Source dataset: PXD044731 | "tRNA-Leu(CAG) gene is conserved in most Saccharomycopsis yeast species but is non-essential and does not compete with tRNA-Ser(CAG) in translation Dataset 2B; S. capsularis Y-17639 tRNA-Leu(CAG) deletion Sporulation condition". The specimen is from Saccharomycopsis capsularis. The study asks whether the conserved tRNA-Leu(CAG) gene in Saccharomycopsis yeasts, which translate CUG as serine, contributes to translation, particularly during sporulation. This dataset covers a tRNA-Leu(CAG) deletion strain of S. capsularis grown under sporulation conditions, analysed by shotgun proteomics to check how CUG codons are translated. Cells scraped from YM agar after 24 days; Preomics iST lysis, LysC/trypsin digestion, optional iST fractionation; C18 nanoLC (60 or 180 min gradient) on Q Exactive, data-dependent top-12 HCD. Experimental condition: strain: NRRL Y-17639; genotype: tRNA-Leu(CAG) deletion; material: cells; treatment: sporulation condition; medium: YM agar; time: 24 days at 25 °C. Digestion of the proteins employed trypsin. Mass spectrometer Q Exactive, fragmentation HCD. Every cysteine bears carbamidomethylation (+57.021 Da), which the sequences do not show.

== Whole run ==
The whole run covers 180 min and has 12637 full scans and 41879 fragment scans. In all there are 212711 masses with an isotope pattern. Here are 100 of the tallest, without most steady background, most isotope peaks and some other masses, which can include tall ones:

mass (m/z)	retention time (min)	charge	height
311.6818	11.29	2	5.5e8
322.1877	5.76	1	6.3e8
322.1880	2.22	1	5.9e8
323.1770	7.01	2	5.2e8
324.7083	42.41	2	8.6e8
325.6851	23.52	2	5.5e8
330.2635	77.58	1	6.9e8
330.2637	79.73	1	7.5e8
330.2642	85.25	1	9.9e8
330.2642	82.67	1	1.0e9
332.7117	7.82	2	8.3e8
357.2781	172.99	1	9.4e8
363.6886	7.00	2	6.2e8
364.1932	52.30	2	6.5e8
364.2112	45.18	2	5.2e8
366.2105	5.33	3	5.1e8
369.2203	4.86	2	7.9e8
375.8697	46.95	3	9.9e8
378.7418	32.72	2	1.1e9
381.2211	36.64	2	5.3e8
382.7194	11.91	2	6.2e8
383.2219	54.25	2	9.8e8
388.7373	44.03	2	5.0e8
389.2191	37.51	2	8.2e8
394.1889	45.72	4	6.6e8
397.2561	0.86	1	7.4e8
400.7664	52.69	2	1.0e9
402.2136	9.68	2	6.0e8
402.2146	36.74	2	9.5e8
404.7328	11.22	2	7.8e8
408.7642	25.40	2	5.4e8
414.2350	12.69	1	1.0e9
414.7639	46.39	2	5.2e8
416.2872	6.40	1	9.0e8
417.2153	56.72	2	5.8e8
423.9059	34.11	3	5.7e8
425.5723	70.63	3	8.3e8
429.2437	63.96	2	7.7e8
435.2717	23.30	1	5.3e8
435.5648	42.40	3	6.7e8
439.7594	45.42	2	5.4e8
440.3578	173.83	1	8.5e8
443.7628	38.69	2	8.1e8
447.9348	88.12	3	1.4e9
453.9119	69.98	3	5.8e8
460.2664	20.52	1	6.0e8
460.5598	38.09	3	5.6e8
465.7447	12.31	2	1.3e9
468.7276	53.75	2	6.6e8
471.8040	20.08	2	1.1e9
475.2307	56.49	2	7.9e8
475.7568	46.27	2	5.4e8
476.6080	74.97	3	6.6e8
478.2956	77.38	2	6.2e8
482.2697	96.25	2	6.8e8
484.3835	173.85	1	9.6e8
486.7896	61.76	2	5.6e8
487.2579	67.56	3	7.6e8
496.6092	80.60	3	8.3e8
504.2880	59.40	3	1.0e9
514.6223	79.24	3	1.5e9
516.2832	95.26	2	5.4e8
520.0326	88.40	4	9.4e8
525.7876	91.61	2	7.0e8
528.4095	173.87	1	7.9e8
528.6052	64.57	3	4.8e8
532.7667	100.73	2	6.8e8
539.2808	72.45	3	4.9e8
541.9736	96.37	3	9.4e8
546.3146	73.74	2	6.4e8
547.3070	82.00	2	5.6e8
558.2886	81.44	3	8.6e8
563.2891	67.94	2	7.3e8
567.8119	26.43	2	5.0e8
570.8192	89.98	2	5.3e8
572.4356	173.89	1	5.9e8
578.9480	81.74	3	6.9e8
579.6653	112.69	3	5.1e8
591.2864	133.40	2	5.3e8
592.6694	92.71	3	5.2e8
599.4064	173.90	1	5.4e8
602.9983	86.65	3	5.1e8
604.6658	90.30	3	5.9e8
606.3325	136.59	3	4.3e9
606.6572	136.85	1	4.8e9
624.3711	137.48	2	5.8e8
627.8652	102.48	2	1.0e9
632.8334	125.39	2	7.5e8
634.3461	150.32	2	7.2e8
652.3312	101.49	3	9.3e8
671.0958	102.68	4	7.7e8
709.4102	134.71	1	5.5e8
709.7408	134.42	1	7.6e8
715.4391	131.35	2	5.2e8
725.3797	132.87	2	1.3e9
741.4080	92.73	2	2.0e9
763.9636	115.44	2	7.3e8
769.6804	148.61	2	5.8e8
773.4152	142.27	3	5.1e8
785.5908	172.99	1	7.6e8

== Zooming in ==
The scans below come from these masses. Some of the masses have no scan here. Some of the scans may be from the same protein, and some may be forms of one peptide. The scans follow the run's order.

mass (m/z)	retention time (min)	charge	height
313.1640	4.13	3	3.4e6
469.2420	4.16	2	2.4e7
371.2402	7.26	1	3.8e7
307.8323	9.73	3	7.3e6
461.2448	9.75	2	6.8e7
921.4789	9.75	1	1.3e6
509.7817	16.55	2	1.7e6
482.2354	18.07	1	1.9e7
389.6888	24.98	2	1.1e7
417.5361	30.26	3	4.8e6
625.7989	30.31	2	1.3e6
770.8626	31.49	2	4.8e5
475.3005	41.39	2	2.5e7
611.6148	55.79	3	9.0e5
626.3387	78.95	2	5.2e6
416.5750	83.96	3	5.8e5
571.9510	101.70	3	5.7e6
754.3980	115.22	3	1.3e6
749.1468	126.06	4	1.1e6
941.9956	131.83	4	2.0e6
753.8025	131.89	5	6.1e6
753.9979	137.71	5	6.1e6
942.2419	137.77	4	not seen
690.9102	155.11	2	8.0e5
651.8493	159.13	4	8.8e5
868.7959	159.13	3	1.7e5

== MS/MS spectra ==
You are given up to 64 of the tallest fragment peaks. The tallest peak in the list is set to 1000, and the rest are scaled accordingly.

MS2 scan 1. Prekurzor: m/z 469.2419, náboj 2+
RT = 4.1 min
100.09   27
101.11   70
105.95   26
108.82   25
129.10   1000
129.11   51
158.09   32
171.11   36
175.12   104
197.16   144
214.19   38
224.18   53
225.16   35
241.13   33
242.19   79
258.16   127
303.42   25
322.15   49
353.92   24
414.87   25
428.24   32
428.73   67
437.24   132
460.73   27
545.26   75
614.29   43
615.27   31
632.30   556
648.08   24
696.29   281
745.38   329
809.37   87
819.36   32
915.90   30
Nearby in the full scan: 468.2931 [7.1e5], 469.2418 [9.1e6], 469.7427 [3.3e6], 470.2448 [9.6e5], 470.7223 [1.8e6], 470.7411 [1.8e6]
Ions assigned:
ion	m/z
a1+	101.11
R immonium	129.11
y1-NH3+	158.09
y1+	175.12
a2+	214.19
b2-H2O+	224.18
b2-NH3+	225.16
b2+	242.19
y2-CH4SO+	258.16
y2+	322.15
parent-CH4SO++	437.24
parent-NH3++	460.73
y5-CH4SO+	545.26
y6-CH4SO+	632.30
y6+	696.29
y7-CH4SO+	745.38
y7+	809.37
Potential peptides:
1. KLSSAEM(ox)R - 0.98

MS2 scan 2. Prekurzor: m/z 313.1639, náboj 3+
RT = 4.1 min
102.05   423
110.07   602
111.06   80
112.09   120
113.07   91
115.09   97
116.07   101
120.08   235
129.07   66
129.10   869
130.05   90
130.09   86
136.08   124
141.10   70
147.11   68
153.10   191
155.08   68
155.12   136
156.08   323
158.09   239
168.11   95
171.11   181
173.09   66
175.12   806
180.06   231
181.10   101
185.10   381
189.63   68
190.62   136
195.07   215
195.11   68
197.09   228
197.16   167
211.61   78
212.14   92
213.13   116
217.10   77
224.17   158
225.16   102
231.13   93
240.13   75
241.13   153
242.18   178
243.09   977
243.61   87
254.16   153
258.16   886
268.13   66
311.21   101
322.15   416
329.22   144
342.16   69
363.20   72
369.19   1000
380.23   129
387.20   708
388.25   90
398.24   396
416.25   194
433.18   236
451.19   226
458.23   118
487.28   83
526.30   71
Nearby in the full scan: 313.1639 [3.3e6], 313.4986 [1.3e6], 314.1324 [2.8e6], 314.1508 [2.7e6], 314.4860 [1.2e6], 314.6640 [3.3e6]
The same neutral mass as scan 1, in a different charge state and at about the same time. Shared peaks include scan 1's b2+, y1+ and y2+.
Ions assigned:
ion	m/z
E immonium	102.05
R-NH3 immonium	112.09
y1-NH3+	158.09
y1+	175.12
y3-H2O++	217.10
b2-H2O+	224.17
b2-NH3+	225.16
b2+	242.18
y2-CH4SO+	258.16
b3-H2O+	311.21
y2+	322.15
b3+	329.22
y3-CH4SO+	387.20
a4+	388.25
b4-H2O+	398.24
b4+	416.25
y3-H2O+	433.18
y3+	451.19
y4-CH4SO+	458.23
b5+	487.28
Potential peptides:
1. KLSSAEM(ox)R - 0.99

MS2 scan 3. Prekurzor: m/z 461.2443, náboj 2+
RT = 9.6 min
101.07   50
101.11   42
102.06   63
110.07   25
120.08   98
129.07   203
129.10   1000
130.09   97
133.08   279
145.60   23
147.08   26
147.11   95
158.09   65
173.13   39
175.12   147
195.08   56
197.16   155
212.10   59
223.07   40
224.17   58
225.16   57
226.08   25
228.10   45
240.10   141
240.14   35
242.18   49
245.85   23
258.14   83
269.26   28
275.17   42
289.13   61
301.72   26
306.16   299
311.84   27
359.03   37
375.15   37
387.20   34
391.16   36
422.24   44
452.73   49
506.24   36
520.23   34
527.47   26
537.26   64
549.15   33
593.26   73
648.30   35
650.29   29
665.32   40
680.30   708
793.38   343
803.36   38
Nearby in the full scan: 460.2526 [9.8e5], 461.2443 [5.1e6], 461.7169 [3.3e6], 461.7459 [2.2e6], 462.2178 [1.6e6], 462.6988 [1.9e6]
Against scan 1, the neutral mass is about 16.00 Da lighter. The peaks in common include that scan's b2+ and y1+. Moved by the same mass: that scan's y2+ to 306.16, y6+ to 680.30, y7+ to 793.38.
Ions assigned:
ion	m/z
a1+	101.11
E immonium	102.06
y1-NH3+	158.09
y1+	175.12
b2-H2O+	224.17
b2-NH3+	225.16
b2+	242.18
y2-NH3+	289.13
y2+	306.16
SSAE internal	375.15
parent-NH3++	452.73
y4+	506.24
y5+	593.26
y6+	680.30
y7+	793.38
Potential peptides:
1. KLSSAEMR - 0.99

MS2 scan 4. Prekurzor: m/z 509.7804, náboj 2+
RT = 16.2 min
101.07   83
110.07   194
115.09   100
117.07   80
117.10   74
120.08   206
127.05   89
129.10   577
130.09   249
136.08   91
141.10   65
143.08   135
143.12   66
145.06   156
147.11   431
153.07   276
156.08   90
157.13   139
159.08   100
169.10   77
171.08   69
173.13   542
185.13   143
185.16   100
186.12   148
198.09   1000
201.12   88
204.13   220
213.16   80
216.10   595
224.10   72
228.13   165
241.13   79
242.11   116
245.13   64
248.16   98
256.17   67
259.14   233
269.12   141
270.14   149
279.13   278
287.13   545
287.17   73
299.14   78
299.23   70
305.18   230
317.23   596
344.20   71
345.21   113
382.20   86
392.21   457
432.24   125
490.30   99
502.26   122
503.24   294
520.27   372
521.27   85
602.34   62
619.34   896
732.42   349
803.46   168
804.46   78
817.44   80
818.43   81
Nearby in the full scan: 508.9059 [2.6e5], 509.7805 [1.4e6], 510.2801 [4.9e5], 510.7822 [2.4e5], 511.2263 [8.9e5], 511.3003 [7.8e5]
Ions assigned:
ion	m/z
Q immonium	101.07
AA-CO internal	115.09
a2+	117.07
b2-H2O+	127.05
y1-H2O+	129.10
y1-NH3+	130.09
AA internal	143.08
b2+	145.06
y1+	147.11
AI-CO internal	157.13
SA internal	159.08
AI internal	185.13
IV-CO internal	185.16
y2-H2O+	186.12
b3-H2O+	198.09
y2+	204.13
IV internal	213.16
b3+	216.10
VQ internal	228.13
AAI internal	256.17
a4+	259.14
b4-H2O+	269.12
b4+	287.13
y3-H2O+	287.17
y3+	305.18
y4+	392.21
y5-H2O+	502.26
y5-NH3+	503.24
y5+	520.27
y6+	619.34
y7+	732.42
y8+	803.46
Potential peptides:
1. GSAAIVQSTGK - 0.99

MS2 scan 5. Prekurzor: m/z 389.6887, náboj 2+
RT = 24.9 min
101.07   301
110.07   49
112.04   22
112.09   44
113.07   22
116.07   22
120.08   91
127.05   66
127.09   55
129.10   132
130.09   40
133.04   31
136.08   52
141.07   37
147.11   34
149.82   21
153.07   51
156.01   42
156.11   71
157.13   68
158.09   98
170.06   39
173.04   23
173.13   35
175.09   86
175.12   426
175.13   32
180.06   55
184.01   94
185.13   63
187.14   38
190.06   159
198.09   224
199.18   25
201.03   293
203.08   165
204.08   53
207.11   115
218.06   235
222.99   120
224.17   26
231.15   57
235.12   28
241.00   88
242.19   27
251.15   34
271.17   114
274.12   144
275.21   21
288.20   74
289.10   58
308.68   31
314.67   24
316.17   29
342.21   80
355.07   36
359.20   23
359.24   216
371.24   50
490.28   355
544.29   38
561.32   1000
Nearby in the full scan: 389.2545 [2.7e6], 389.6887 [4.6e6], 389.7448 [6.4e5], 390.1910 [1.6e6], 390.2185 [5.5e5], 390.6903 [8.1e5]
Ions assigned:
ion	m/z
R-NH3 immonium	112.09
C(cam) immonium	133.04
AL-CO internal	157.13
y1-NH3+	158.09
AM-CO internal	175.09
y1+	175.12
AL internal	185.13
a2+	190.06
AM internal	203.08
b2+	218.06
y2-NH3+	271.17
AMA internal	274.12
y2+	288.20
b3+	289.10
MAL internal	316.17
y3-NH3+	342.21
y3+	359.24
y4+	490.28
y5-NH3+	544.29
y5+	561.32
Potential peptides:
1. GCAMALR - 0.98

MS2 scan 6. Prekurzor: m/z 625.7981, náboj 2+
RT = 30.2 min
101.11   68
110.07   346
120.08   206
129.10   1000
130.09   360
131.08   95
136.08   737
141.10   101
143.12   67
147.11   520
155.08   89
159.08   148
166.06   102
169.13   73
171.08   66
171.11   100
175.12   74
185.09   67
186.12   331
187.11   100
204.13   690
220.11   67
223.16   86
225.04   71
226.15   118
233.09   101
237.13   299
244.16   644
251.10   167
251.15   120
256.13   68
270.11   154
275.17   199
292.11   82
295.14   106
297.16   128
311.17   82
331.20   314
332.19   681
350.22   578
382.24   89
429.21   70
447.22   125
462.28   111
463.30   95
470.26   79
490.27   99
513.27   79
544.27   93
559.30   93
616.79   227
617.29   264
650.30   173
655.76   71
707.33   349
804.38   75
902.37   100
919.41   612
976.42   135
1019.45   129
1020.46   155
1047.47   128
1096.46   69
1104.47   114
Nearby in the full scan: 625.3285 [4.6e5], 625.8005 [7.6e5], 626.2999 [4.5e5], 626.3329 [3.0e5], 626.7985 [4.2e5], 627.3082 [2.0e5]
Ions assigned:
ion	m/z
K immonium	101.11
y1-H2O+	129.10
y1-NH3+	130.09
Y immonium	136.08
GL-CO internal	143.12
y1+	147.11
GP internal	155.08
GL internal	171.11
y2-H2O+	186.12
y2-NH3+	187.11
y2+	204.13
GPN(deam) internal	270.11
y3+	275.17
y4+	332.19
y5+	447.22
a4+	462.28
b4+	490.27
y6+	544.27
parent-H2O++	616.79
parent-H2O++ 13C	617.29
b5+	650.30
b6+	707.33
b7+	804.38
b8-NH3+	902.37
b8+	919.41
b9+	976.42
b10+	1047.47
Potential peptides:
1. RYGLCGPN(deam)GAGK - 0.99

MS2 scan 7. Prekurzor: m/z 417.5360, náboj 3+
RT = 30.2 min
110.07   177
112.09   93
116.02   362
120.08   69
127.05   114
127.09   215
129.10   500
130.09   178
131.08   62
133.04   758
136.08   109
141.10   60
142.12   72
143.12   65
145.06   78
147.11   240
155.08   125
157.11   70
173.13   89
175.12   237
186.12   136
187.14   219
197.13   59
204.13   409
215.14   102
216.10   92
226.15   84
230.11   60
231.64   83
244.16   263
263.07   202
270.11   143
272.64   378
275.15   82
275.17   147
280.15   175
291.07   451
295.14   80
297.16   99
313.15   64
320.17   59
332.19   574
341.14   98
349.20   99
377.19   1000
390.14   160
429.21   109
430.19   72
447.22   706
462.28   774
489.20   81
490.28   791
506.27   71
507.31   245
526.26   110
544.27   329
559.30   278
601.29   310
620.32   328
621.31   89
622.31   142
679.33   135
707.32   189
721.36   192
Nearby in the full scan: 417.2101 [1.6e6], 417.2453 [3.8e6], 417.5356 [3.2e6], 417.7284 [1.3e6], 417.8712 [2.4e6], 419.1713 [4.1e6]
Same neutral mass as scan 6, at another charge and at about the same time. Recurring here: scan 6's b4+, b6+, y1+, y2+, y3+, y4+, y5+ and y6+.
Ions assigned:
ion	m/z
R-NH3 immonium	112.09
GP-CO internal	127.09
y1-H2O+	129.10
y1-NH3+	130.09
C(cam) immonium	133.04
Y immonium	136.08
y1+	147.11
GP internal	155.08
y2-H2O+	186.12
y2+	204.13
GPN(deam) internal	270.11
y6++	272.64
y3+	275.17
b2+	320.17
y4+	332.19
PN(deam)GA internal	341.14
a3+	349.20
b3+	377.19
y5-NH3+	430.19
y5+	447.22
a4+	462.28
b4+	490.28
y6+	544.27
y7+	601.29
b6+	707.32
Potential peptides:
1. RYGLCGPN(deam)GAGK - 0.99

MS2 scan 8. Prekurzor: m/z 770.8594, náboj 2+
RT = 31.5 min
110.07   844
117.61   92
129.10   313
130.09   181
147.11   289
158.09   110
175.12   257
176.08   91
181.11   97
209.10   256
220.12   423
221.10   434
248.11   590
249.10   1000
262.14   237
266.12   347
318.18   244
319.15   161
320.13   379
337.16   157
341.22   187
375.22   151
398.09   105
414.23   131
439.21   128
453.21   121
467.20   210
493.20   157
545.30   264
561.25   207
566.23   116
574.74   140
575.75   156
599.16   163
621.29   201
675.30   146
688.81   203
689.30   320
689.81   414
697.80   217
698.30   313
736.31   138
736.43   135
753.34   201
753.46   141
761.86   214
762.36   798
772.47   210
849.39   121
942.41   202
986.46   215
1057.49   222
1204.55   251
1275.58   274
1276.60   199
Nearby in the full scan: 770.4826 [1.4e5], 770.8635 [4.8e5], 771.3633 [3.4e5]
Ions assigned:
ion	m/z
H immonium	110.07
y1-H2O+	129.10
y1-NH3+	130.09
y1+	147.11
HA-CO internal	181.11
HA internal	209.10
b2-H2O+	248.11
b2-NH3+	249.10
y2+	262.14
b2+	266.12
b3-H2O+	319.15
b3-NH3+	320.13
b3+	337.16
y3+	375.22
b4-NH3+	467.20
b10-H2O++	574.74
b6-NH3+	675.30
b12-H2O++	688.81
b12-NH3++	689.30
b12++	697.80
b12++ 13C	698.30
y6+	736.31
parent-H2O++	761.86
parent-NH3++	762.36
y7+	849.39
b8+	942.41
y8+	986.46
y9+	1057.49
y10+	1204.55
y11+	1275.58
Potential peptides:
1. QHAFAHIDSHLDK with a sodium ion in place of a proton (+21.982 Da); the site is not settled - 0.90

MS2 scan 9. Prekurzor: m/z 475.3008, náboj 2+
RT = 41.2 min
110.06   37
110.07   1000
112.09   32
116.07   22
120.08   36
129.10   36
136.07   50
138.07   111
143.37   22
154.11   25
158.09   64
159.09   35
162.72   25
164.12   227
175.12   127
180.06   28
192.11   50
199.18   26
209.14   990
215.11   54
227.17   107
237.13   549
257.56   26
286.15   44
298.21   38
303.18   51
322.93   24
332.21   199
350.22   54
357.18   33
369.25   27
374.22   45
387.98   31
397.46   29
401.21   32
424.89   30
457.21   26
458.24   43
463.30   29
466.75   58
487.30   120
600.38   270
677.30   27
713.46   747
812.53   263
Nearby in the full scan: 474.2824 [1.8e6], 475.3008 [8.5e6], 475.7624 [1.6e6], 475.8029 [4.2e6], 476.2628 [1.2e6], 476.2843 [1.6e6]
Ions assigned:
ion	m/z
H immonium	110.07
R-NH3 immonium	112.09
y1-NH3+	158.09
y1+	175.12
IL-CO internal	199.18
a2+	209.14
y2-NH3+	215.11
IL internal	227.17
b2+	237.13
y3-NH3+	286.15
LLA internal	298.21
y3+	303.18
b3-H2O+	332.21
b3+	350.22
y4-NH3+	357.18
LLAA internal	369.25
y4+	374.22
b4+	463.30
y5+	487.30
y6+	600.38
y7+	713.46
y8+	812.53
Potential peptides:
1. HVILLAAGR - 0.99

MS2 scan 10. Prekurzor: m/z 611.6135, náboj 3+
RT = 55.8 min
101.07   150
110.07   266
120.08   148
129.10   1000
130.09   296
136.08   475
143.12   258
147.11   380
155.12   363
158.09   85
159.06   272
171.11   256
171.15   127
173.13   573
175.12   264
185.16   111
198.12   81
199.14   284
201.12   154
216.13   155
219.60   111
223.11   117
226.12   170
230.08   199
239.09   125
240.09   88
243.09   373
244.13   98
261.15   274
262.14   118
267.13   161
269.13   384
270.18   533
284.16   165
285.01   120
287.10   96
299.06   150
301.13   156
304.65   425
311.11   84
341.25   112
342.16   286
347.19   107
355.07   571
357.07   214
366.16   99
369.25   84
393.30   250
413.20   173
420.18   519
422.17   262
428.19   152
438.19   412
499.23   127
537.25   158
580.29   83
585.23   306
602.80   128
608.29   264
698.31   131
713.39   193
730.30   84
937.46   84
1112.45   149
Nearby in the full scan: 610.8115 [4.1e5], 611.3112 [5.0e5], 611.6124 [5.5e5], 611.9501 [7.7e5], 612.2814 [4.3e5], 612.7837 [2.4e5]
Ions assigned:
ion	m/z
Q immonium	101.07
H immonium	110.07
y1-H2O+	129.10
y1-NH3+	130.09
Y immonium	136.08
y1+	147.11
b3++	219.60
y2-H2O+	244.13
y2+	262.14
b4++	269.13
GGGD internal	287.10
b2+	301.13
b5++	304.65
b3-H2O+	420.18
y3+	422.17
b3+	438.19
b4+	537.25
a5+	580.29
y4+	585.23
b5+	608.29
y5+	698.31
Potential peptides:
1. HYHVAIGGGDQLYCDK - 0.99

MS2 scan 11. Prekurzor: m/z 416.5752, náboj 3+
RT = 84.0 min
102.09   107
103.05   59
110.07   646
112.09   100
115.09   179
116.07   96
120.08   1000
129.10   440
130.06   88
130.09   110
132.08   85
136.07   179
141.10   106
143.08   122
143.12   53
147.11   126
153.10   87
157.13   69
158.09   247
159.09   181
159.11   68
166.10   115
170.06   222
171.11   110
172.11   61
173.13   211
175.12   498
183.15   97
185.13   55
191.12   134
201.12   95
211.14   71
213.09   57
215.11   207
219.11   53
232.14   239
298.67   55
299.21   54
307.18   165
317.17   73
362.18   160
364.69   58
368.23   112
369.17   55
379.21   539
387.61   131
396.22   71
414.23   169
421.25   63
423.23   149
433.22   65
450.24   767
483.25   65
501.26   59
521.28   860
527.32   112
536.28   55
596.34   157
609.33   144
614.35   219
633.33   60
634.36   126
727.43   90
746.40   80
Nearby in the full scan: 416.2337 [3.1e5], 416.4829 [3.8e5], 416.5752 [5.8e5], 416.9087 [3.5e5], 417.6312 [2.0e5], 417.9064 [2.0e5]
Ions assigned:
ion	m/z
R-NH3 immonium	112.09
AA-CO internal	115.09
F immonium	120.08
b3-H2O++	141.10
AA internal	143.08
VA-CO internal	143.12
LA-CO internal	157.13
y1-NH3+	158.09
VA internal	171.11
IS-CO internal	173.13
y1+	175.12
LA internal	185.13
AF-CO internal	191.12
IS internal	201.12
b2-NH3+	211.14
y2-NH3+	215.11
AF internal	219.11
y2+	232.14
b6-H2O++	298.67
b3+	299.21
y3-NH3+	362.18
y3+	379.21
b4-H2O+	396.22
b4+	414.23
y4-NH3+	433.22
y4+	450.24
y5+	521.28
b5+	527.32
b6-H2O+	596.34
b6+	614.35
y6+	634.36
b7+	727.43
Potential peptides:
1. KVADISLAAFGR - 0.99

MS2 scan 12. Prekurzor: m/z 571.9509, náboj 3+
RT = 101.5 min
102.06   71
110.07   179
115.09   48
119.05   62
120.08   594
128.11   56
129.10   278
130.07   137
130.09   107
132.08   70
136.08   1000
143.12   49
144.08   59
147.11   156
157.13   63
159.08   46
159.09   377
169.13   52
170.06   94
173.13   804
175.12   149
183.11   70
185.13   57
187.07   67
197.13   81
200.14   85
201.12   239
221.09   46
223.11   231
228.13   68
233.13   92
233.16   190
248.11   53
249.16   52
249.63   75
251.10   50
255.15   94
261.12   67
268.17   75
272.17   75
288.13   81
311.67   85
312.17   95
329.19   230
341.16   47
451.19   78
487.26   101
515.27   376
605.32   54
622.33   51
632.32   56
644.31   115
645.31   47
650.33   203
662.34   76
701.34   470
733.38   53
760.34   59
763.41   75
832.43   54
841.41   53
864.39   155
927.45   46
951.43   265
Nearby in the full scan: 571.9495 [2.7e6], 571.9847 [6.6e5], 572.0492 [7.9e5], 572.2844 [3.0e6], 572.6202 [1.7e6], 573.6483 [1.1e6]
Ions assigned:
ion	m/z
E immonium	102.06
Y immonium	136.08
AS internal	159.08
W immonium	159.09
IS-CO internal	173.13
y1+	175.12
IS-H2O internal	183.11
GE internal	187.07
b2-NH3+	197.13
IS internal	201.12
YG internal	221.09
SY-CO internal	223.11
y4-NH3++	249.63
SY internal	251.10
y2-NH3+	255.15
y2+	272.17
y3-NH3+	312.17
y3+	329.19
WGP internal	341.16
b4+	487.26
y4+	515.27
a5+	622.33
b5-H2O+	632.32
y5+	644.31
b5+	650.33
y6+	701.34
b6+	763.41
b7-H2O+	832.43
y7+	864.39
y8+	951.43
Potential peptides:
1. K(me)ASWYISYGEWGPR - 0.50

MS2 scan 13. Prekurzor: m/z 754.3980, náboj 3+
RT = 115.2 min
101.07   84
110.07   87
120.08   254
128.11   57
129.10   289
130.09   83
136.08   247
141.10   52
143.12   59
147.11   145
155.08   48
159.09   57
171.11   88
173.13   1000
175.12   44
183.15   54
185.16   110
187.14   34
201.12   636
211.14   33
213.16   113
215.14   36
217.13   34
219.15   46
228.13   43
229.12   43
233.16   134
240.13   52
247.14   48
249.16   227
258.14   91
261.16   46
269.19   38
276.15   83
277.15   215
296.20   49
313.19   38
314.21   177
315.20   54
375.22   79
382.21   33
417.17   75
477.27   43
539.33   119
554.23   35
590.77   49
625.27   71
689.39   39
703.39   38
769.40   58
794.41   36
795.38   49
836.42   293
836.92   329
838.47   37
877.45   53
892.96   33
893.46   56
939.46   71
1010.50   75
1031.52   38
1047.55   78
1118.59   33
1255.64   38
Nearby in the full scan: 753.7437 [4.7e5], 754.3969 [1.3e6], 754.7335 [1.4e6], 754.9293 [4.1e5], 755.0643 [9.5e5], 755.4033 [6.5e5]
Ions assigned: no assignments
Potential peptides: no confident match

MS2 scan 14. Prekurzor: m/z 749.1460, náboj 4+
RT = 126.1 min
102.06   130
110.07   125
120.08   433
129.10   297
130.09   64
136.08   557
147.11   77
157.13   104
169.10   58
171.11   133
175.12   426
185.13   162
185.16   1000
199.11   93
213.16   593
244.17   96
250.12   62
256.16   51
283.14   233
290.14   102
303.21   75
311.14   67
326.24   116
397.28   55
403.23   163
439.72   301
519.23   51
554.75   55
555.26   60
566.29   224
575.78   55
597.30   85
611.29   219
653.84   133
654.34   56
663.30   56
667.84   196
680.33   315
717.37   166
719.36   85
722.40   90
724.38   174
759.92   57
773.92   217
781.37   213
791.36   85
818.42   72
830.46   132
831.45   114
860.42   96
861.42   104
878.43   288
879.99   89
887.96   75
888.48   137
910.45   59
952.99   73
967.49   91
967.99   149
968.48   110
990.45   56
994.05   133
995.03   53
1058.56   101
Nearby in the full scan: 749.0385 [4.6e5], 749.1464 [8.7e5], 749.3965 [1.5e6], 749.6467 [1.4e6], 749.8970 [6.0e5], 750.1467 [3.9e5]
Ions assigned:
ion	m/z
E immonium	102.06
H immonium	110.07
Y immonium	136.08
LA-CO internal	157.13
PT-CO internal	171.11
y1+	175.12
LA internal	185.13
a2+	185.16
PT internal	199.11
b2+	213.16
LAA internal	256.16
y2+	290.14
b3+	326.24
b4+	397.28
y3+	403.23
y7++	439.72
y4+	566.29
y5-NH3+	663.30
y11++	667.84
y5+	680.33
b12++	717.37
y12++	724.38
b13++	773.92
y6+	781.37
b14++	830.46
y7-H2O+	860.42
y7-NH3+	861.42
y7+	878.43
b15++	879.99
y8-NH3+	990.45
b17++	994.05
b18++	1058.56
Potential peptides:
1. LVLAACTWQRPHIIVLDEPTNYLDR - 0.99

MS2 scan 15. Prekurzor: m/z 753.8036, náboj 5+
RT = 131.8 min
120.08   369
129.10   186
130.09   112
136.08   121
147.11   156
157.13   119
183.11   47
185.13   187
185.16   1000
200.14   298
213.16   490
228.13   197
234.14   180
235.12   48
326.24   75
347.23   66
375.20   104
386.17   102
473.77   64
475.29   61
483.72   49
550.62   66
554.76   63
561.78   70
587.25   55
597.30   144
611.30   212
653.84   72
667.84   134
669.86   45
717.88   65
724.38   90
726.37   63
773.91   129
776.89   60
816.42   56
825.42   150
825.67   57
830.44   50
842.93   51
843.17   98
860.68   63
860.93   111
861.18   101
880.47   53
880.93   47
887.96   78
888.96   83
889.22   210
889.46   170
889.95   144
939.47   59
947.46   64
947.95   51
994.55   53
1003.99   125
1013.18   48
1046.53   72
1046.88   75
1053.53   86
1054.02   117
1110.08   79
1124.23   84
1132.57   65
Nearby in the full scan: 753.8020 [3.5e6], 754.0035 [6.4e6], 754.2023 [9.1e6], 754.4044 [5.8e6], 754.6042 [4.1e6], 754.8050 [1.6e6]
Against scan 14, the neutral mass is about 771.43 Da heavier. The peaks in common include that scan's b2+, b3+ and b13++. Moved by the same mass, divided by the ion's charge: scan 14's y7++ to 825.42 (y15++ here), y12++ to 1110.08 (y20++ here).
Ions assigned:
ion	m/z
y1-H2O+	129.10
y1-NH3+	130.09
Y immonium	136.08
y1+	147.11
LA-CO internal	157.13
LA internal	185.13
a2+	185.16
b2+	213.16
y2+	234.14
PH internal	235.12
b3+	326.24
y3+	347.23
y9++	473.77
y5+	475.29
y15+++	550.62
y13-NH3++	717.88
y13++	726.37
b13++	773.91
y14++	776.89
y15-H2O++	816.42
y15++	825.42
y16-H2O++	880.93
y16++	889.95
y17++	947.46
y18++	1003.99
y19++	1053.53
y20++	1110.08
Potential peptides:
1. LVLAACTWQRPHIIVLDEPTNYLDRDSLGALSK - 0.90

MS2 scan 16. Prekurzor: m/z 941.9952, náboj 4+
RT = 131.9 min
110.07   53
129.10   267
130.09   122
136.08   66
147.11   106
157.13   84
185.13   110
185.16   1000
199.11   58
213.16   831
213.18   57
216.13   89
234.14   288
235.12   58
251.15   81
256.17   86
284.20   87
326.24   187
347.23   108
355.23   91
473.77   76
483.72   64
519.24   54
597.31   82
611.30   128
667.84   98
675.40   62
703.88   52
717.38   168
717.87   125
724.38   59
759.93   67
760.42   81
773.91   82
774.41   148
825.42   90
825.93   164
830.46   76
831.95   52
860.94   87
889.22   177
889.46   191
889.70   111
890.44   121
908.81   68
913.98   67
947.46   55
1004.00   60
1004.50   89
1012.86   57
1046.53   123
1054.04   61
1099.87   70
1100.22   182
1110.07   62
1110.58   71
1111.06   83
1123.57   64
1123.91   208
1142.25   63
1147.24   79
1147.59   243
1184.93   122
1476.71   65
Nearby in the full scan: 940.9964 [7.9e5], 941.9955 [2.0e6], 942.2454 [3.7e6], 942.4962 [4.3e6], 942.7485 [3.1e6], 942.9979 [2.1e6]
The same neutral mass as scan 15, in a different charge state and at about the same time. The peaks in common include that scan's y1+, y2+, y3+, y9++, y15++, y17++, y18++ and y20++.
Ions assigned:
ion	m/z
H immonium	110.07
y1-H2O+	129.10
y1-NH3+	130.09
Y immonium	136.08
y1+	147.11
LA-CO internal	157.13
LA internal	185.13
a2+	185.16
PT internal	199.11
b2+	213.16
y2-H2O+	216.13
y2+	234.14
PH internal	235.12
HI internal	251.15
LAA internal	256.17
VLA internal	284.20
b3+	326.24
y3+	347.23
VLAA internal	355.23
y9++	473.77
y7+	675.40
b12++	717.38
y13-NH3++	717.87
b13++	773.91
b13++ 13C	774.41
y15++	825.42
y15++ 13C	825.93
b14++	830.46
y17++	947.46
y18++	1004.00
y18++ 13C	1004.50
y26+++	1012.86
y27+++	1046.53
y28+++	1099.87
y20++	1110.07
y29+++	1123.57
y29+++ 13C	1123.91
y30+++	1147.24
y31+++	1184.93
Potential peptides:
1. LVLAACTWQRPHIIVLDEPTNYLDRDSLGALSK - 0.99

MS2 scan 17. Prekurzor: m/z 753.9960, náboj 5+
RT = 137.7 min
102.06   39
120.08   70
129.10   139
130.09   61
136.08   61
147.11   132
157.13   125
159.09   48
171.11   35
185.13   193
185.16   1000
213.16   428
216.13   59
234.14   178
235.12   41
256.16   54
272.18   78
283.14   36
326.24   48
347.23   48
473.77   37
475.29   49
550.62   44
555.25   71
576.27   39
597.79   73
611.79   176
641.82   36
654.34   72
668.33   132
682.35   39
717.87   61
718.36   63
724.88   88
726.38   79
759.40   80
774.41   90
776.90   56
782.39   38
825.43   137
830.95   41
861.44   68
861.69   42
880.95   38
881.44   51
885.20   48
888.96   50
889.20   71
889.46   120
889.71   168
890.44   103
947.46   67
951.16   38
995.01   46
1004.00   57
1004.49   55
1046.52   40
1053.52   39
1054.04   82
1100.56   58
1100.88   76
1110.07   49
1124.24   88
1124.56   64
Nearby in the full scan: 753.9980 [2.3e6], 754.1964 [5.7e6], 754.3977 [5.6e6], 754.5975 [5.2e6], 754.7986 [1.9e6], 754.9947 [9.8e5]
Compared with scan 15, this peptide measures about 0.96 Da heavier. Shared peaks include scan 15's y9++, y13++, y14++, y15++, y15+++, y17++, y18++ and y20++. Shifted by that mass, divided by the ion's charge: that scan's b13++ to 774.41.
Ions assigned:
ion	m/z
E immonium	102.06
y1-H2O+	129.10
y1-NH3+	130.09
Y immonium	136.08
y1+	147.11
LA-CO internal	157.13
W immonium	159.09
LG internal	171.11
LA internal	185.13
a2+	185.16
b2+	213.16
y2-H2O+	216.13
y2+	234.14
PH internal	235.12
LAA internal	256.16
b3+	326.24
y3+	347.23
y9++	473.77
y5+	475.29
y15+++	550.62
b12++	717.87
y13++	726.38
b13++	774.41
y14++	776.90
y15++	825.43
b14++	830.95
y16-NH3++	881.44
y17++	947.46
y25+++	951.16
y18++	1004.00
y20++	1110.07
Potential peptides:
1. LVLAACTWQ(deam)RPHIIVLDEPTNYLDRDSLGALSK - 0.85

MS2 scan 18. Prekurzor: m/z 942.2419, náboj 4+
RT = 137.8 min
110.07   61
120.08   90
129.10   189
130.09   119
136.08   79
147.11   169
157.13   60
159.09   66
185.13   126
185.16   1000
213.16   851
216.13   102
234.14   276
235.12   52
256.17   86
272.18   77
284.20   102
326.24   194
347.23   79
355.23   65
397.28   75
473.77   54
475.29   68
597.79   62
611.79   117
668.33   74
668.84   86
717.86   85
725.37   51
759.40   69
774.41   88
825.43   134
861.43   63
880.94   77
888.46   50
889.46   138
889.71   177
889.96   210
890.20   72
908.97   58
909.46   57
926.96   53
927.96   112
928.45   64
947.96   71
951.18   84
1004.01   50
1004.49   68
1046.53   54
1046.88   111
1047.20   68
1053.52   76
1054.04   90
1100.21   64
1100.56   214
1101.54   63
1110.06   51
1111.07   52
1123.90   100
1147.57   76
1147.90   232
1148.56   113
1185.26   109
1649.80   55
Same neutral mass as scan 17, in a different charge state and at about the same time. The peaks in common include scan 17's y2+, y3+, y5+, y9++, y15++, y18++, y20++ and y25+++.
Ions assigned:
ion	m/z
H immonium	110.07
y1-H2O+	129.10
y1-NH3+	130.09
Y immonium	136.08
y1+	147.11
LA-CO internal	157.13
W immonium	159.09
LA internal	185.13
a2+	185.16
b2+	213.16
y2-H2O+	216.13
y2+	234.14
PH internal	235.12
LAA internal	256.17
VLA internal	284.20
b3+	326.24
y3+	347.23
VLAA internal	355.23
b4+	397.28
y9++	473.77
y5+	475.29
b12++	717.86
b13++	774.41
y15++	825.43
y16-H2O++	880.94
y16++	889.96
y25+++	951.18
y18++	1004.01
y27+++	1046.88
y28+++	1100.21
y20++	1110.06
y29+++	1123.90
y30+++	1147.57
y30+++ 13C	1147.90
y31+++	1185.26
Potential peptides:
1. LVLAACTWQ(deam)RPHIIVLDEPTNYLDRDSLGALSK - 0.85

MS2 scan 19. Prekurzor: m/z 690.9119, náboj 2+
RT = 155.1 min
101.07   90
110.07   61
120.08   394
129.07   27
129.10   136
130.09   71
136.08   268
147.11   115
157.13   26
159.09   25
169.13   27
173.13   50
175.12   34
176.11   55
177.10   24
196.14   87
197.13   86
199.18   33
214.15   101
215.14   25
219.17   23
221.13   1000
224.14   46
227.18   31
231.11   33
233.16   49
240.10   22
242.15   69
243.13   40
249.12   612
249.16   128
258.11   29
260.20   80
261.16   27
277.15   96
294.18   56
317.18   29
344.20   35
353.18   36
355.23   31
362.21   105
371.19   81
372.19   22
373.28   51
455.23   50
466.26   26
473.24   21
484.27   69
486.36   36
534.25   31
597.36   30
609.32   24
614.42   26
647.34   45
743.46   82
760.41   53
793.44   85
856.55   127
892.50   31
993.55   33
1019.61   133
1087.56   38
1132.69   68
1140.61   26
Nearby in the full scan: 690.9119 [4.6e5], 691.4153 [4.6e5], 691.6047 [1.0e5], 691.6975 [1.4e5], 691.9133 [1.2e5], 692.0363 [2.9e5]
Ions assigned:
ion	m/z
Q immonium	101.07
F immonium	120.08
y1-H2O+	129.10
y1-NH3+	130.09
Y immonium	136.08
y1+	147.11
LI-CO internal	199.18
QL-CO internal	214.15
LE-CO internal	215.14
a2+	221.13
LI internal	227.18
b2-H2O+	231.11
FL-CO internal	233.16
EQ-H2O internal	240.10
QL internal	242.15
LE internal	243.13
b2+	249.12
LY-CO internal	249.16
EQ internal	258.11
y2+	260.20
FL internal	261.16
LY internal	277.15
b3-H2O+	344.20
LEQ-H2O internal	353.18
QLI internal	355.23
b3+	362.21
LEQ internal	371.19
y3+	373.28
LEQL internal	484.27
y4+	486.36
YLEQ internal	534.25
y5+	614.42
y6+	743.46
y7+	856.55
y8+	1019.61
y9+	1132.69
Potential peptides:
1. TFLYLEQLILK - 0.99

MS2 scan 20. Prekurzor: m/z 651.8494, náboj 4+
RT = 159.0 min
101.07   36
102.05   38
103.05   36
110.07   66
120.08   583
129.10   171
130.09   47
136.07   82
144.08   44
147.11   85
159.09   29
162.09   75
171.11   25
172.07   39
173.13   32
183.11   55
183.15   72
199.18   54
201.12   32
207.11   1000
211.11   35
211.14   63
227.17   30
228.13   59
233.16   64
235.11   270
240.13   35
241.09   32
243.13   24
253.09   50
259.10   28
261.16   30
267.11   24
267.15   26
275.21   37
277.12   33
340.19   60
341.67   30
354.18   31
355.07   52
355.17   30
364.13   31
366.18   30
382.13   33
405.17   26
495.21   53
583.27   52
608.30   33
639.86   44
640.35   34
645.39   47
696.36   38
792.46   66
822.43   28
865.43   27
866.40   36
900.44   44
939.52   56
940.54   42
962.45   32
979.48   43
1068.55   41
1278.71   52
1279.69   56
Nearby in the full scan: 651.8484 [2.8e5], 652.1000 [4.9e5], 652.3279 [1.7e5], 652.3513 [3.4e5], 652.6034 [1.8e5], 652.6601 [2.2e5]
Ions assigned:
ion	m/z
Q immonium	101.07
E immonium	102.05
H immonium	110.07
F immonium	120.08
y1-H2O+	129.10
y1-NH3+	130.09
y1+	147.11
NG internal	172.07
SI-CO internal	173.13
SI-H2O internal	183.11
IP-CO internal	183.15
II-CO internal	199.18
SI internal	201.12
a2+	207.11
IP internal	211.14
II internal	227.17
LN internal	228.13
FL-CO internal	233.16
b2+	235.11
NGS-H2O internal	241.09
IE internal	243.13
HD internal	253.09
NGS internal	259.10
FL internal	261.16
EH internal	267.11
y2+	275.21
EF internal	277.12
PLE internal	340.19
EHD-H2O internal	364.13
HDI internal	366.18
EHD internal	382.13
FEQ internal	405.17
IEHD internal	495.21
y10++	639.86
y5+	645.39
y6+	792.46
y13++	822.43
y7+	939.52
y8+	1068.55
y10+	1278.71
Potential peptides:
1. SFLNGSIIEHDIPLEFFEQLKK - 0.90

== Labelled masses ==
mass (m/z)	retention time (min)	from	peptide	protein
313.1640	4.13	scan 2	KLSSAEM(ox)R	Translation elongation factor EF-3 (A0AAV5QDZ7)
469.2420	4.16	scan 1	KLSSAEM(ox)R	Translation elongation factor EF-3 (A0AAV5QDZ7)
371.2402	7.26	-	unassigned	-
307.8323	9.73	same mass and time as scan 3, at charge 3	KLSSAEMR	Translation elongation factor EF-3 (A0AAV5QDZ7)
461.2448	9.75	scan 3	KLSSAEMR	Translation elongation factor EF-3 (A0AAV5QDZ7)
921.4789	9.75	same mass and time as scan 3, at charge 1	KLSSAEMR	Translation elongation factor EF-3 (A0AAV5QDZ7)
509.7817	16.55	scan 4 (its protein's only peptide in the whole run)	GSAAIVQSTGK	Nop13 protein (A0AAV5QUK4) (rests on one peptide)
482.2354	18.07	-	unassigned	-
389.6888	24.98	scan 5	GCAMALR	Adenosylhomocysteinase (A0AAV5QFK5)
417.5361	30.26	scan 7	RYGLCGPN(deam)GAGK	Translation elongation factor EF-3 (A0AAV5QDZ7)
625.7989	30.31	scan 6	RYGLCGPN(deam)GAGK	Translation elongation factor EF-3 (A0AAV5QDZ7)
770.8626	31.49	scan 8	QHAFAHIDSHLDK with a sodium ion in place of a proton (+21.982 Da) (unlocalised)	Translation elongation factor EF-3 (A0AAV5QDZ7)
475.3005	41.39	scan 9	HVILLAAGR	Adenosylhomocysteinase (A0AAV5QFK5)
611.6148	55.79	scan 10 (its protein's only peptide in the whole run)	HYHVAIGGGDQLYCDK	PhoD-like phosphatase domain-containing protein (A0AAV5QUZ6) (rests on one peptide)
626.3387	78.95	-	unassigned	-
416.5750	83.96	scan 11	KVADISLAAFGR	Adenosylhomocysteinase (A0AAV5QFK5)
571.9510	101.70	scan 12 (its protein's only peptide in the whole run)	K(me)ASWYISYGEWGPR (uncertain)	Cytochrome c oxidase subunit Va (A0AAV5QF24), if the peptide is right (rests on one peptide)
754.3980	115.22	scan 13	unassigned	-
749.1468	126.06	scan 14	LVLAACTWQRPHIIVLDEPTNYLDR	Translation elongation factor EF-3 (A0AAV5QDZ7)
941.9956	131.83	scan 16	LVLAACTWQRPHIIVLDEPTNYLDRDSLGALSK	Translation elongation factor EF-3 (A0AAV5QDZ7)
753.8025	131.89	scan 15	LVLAACTWQRPHIIVLDEPTNYLDRDSLGALSK	Translation elongation factor EF-3 (A0AAV5QDZ7)
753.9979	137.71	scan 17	LVLAACTWQ(deam)RPHIIVLDEPTNYLDRDSLGALSK	Translation elongation factor EF-3 (A0AAV5QDZ7)
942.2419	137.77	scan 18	LVLAACTWQ(deam)RPHIIVLDEPTNYLDRDSLGALSK	Translation elongation factor EF-3 (A0AAV5QDZ7)
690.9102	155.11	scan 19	TFLYLEQLILK	60S ribosomal export protein NMD3 (A0AAV5QF09)
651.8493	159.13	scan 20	SFLNGSIIEHDIPLEFFEQLKK	Translation elongation factor EF-3 (A0AAV5QDZ7)
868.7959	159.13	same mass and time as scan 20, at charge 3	SFLNGSIIEHDIPLEFFEQLKK	Translation elongation factor EF-3 (A0AAV5QDZ7)

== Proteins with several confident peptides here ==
- Scans 1, 2, 3, 6, 7, 8, 14, 15, 16, 17, 18 and 20: 6 peptides of Translation elongation factor EF-3 (DASC09_002270, A0AAV5QDZ7, Saccharomycopsis crataegensis). These scans cover residues 34-55, 459-470, 740-752, 907-939 and 1015-1022 of its 1046 residues.
- Scans 5, 9 and 11: 3 peptides of Adenosylhomocysteinase (DASC09_007320, A0AAV5QFK5, Saccharomycopsis crataegensis). These scans cover residues 7-18, 228-234 and 336-344 of its 447 residues.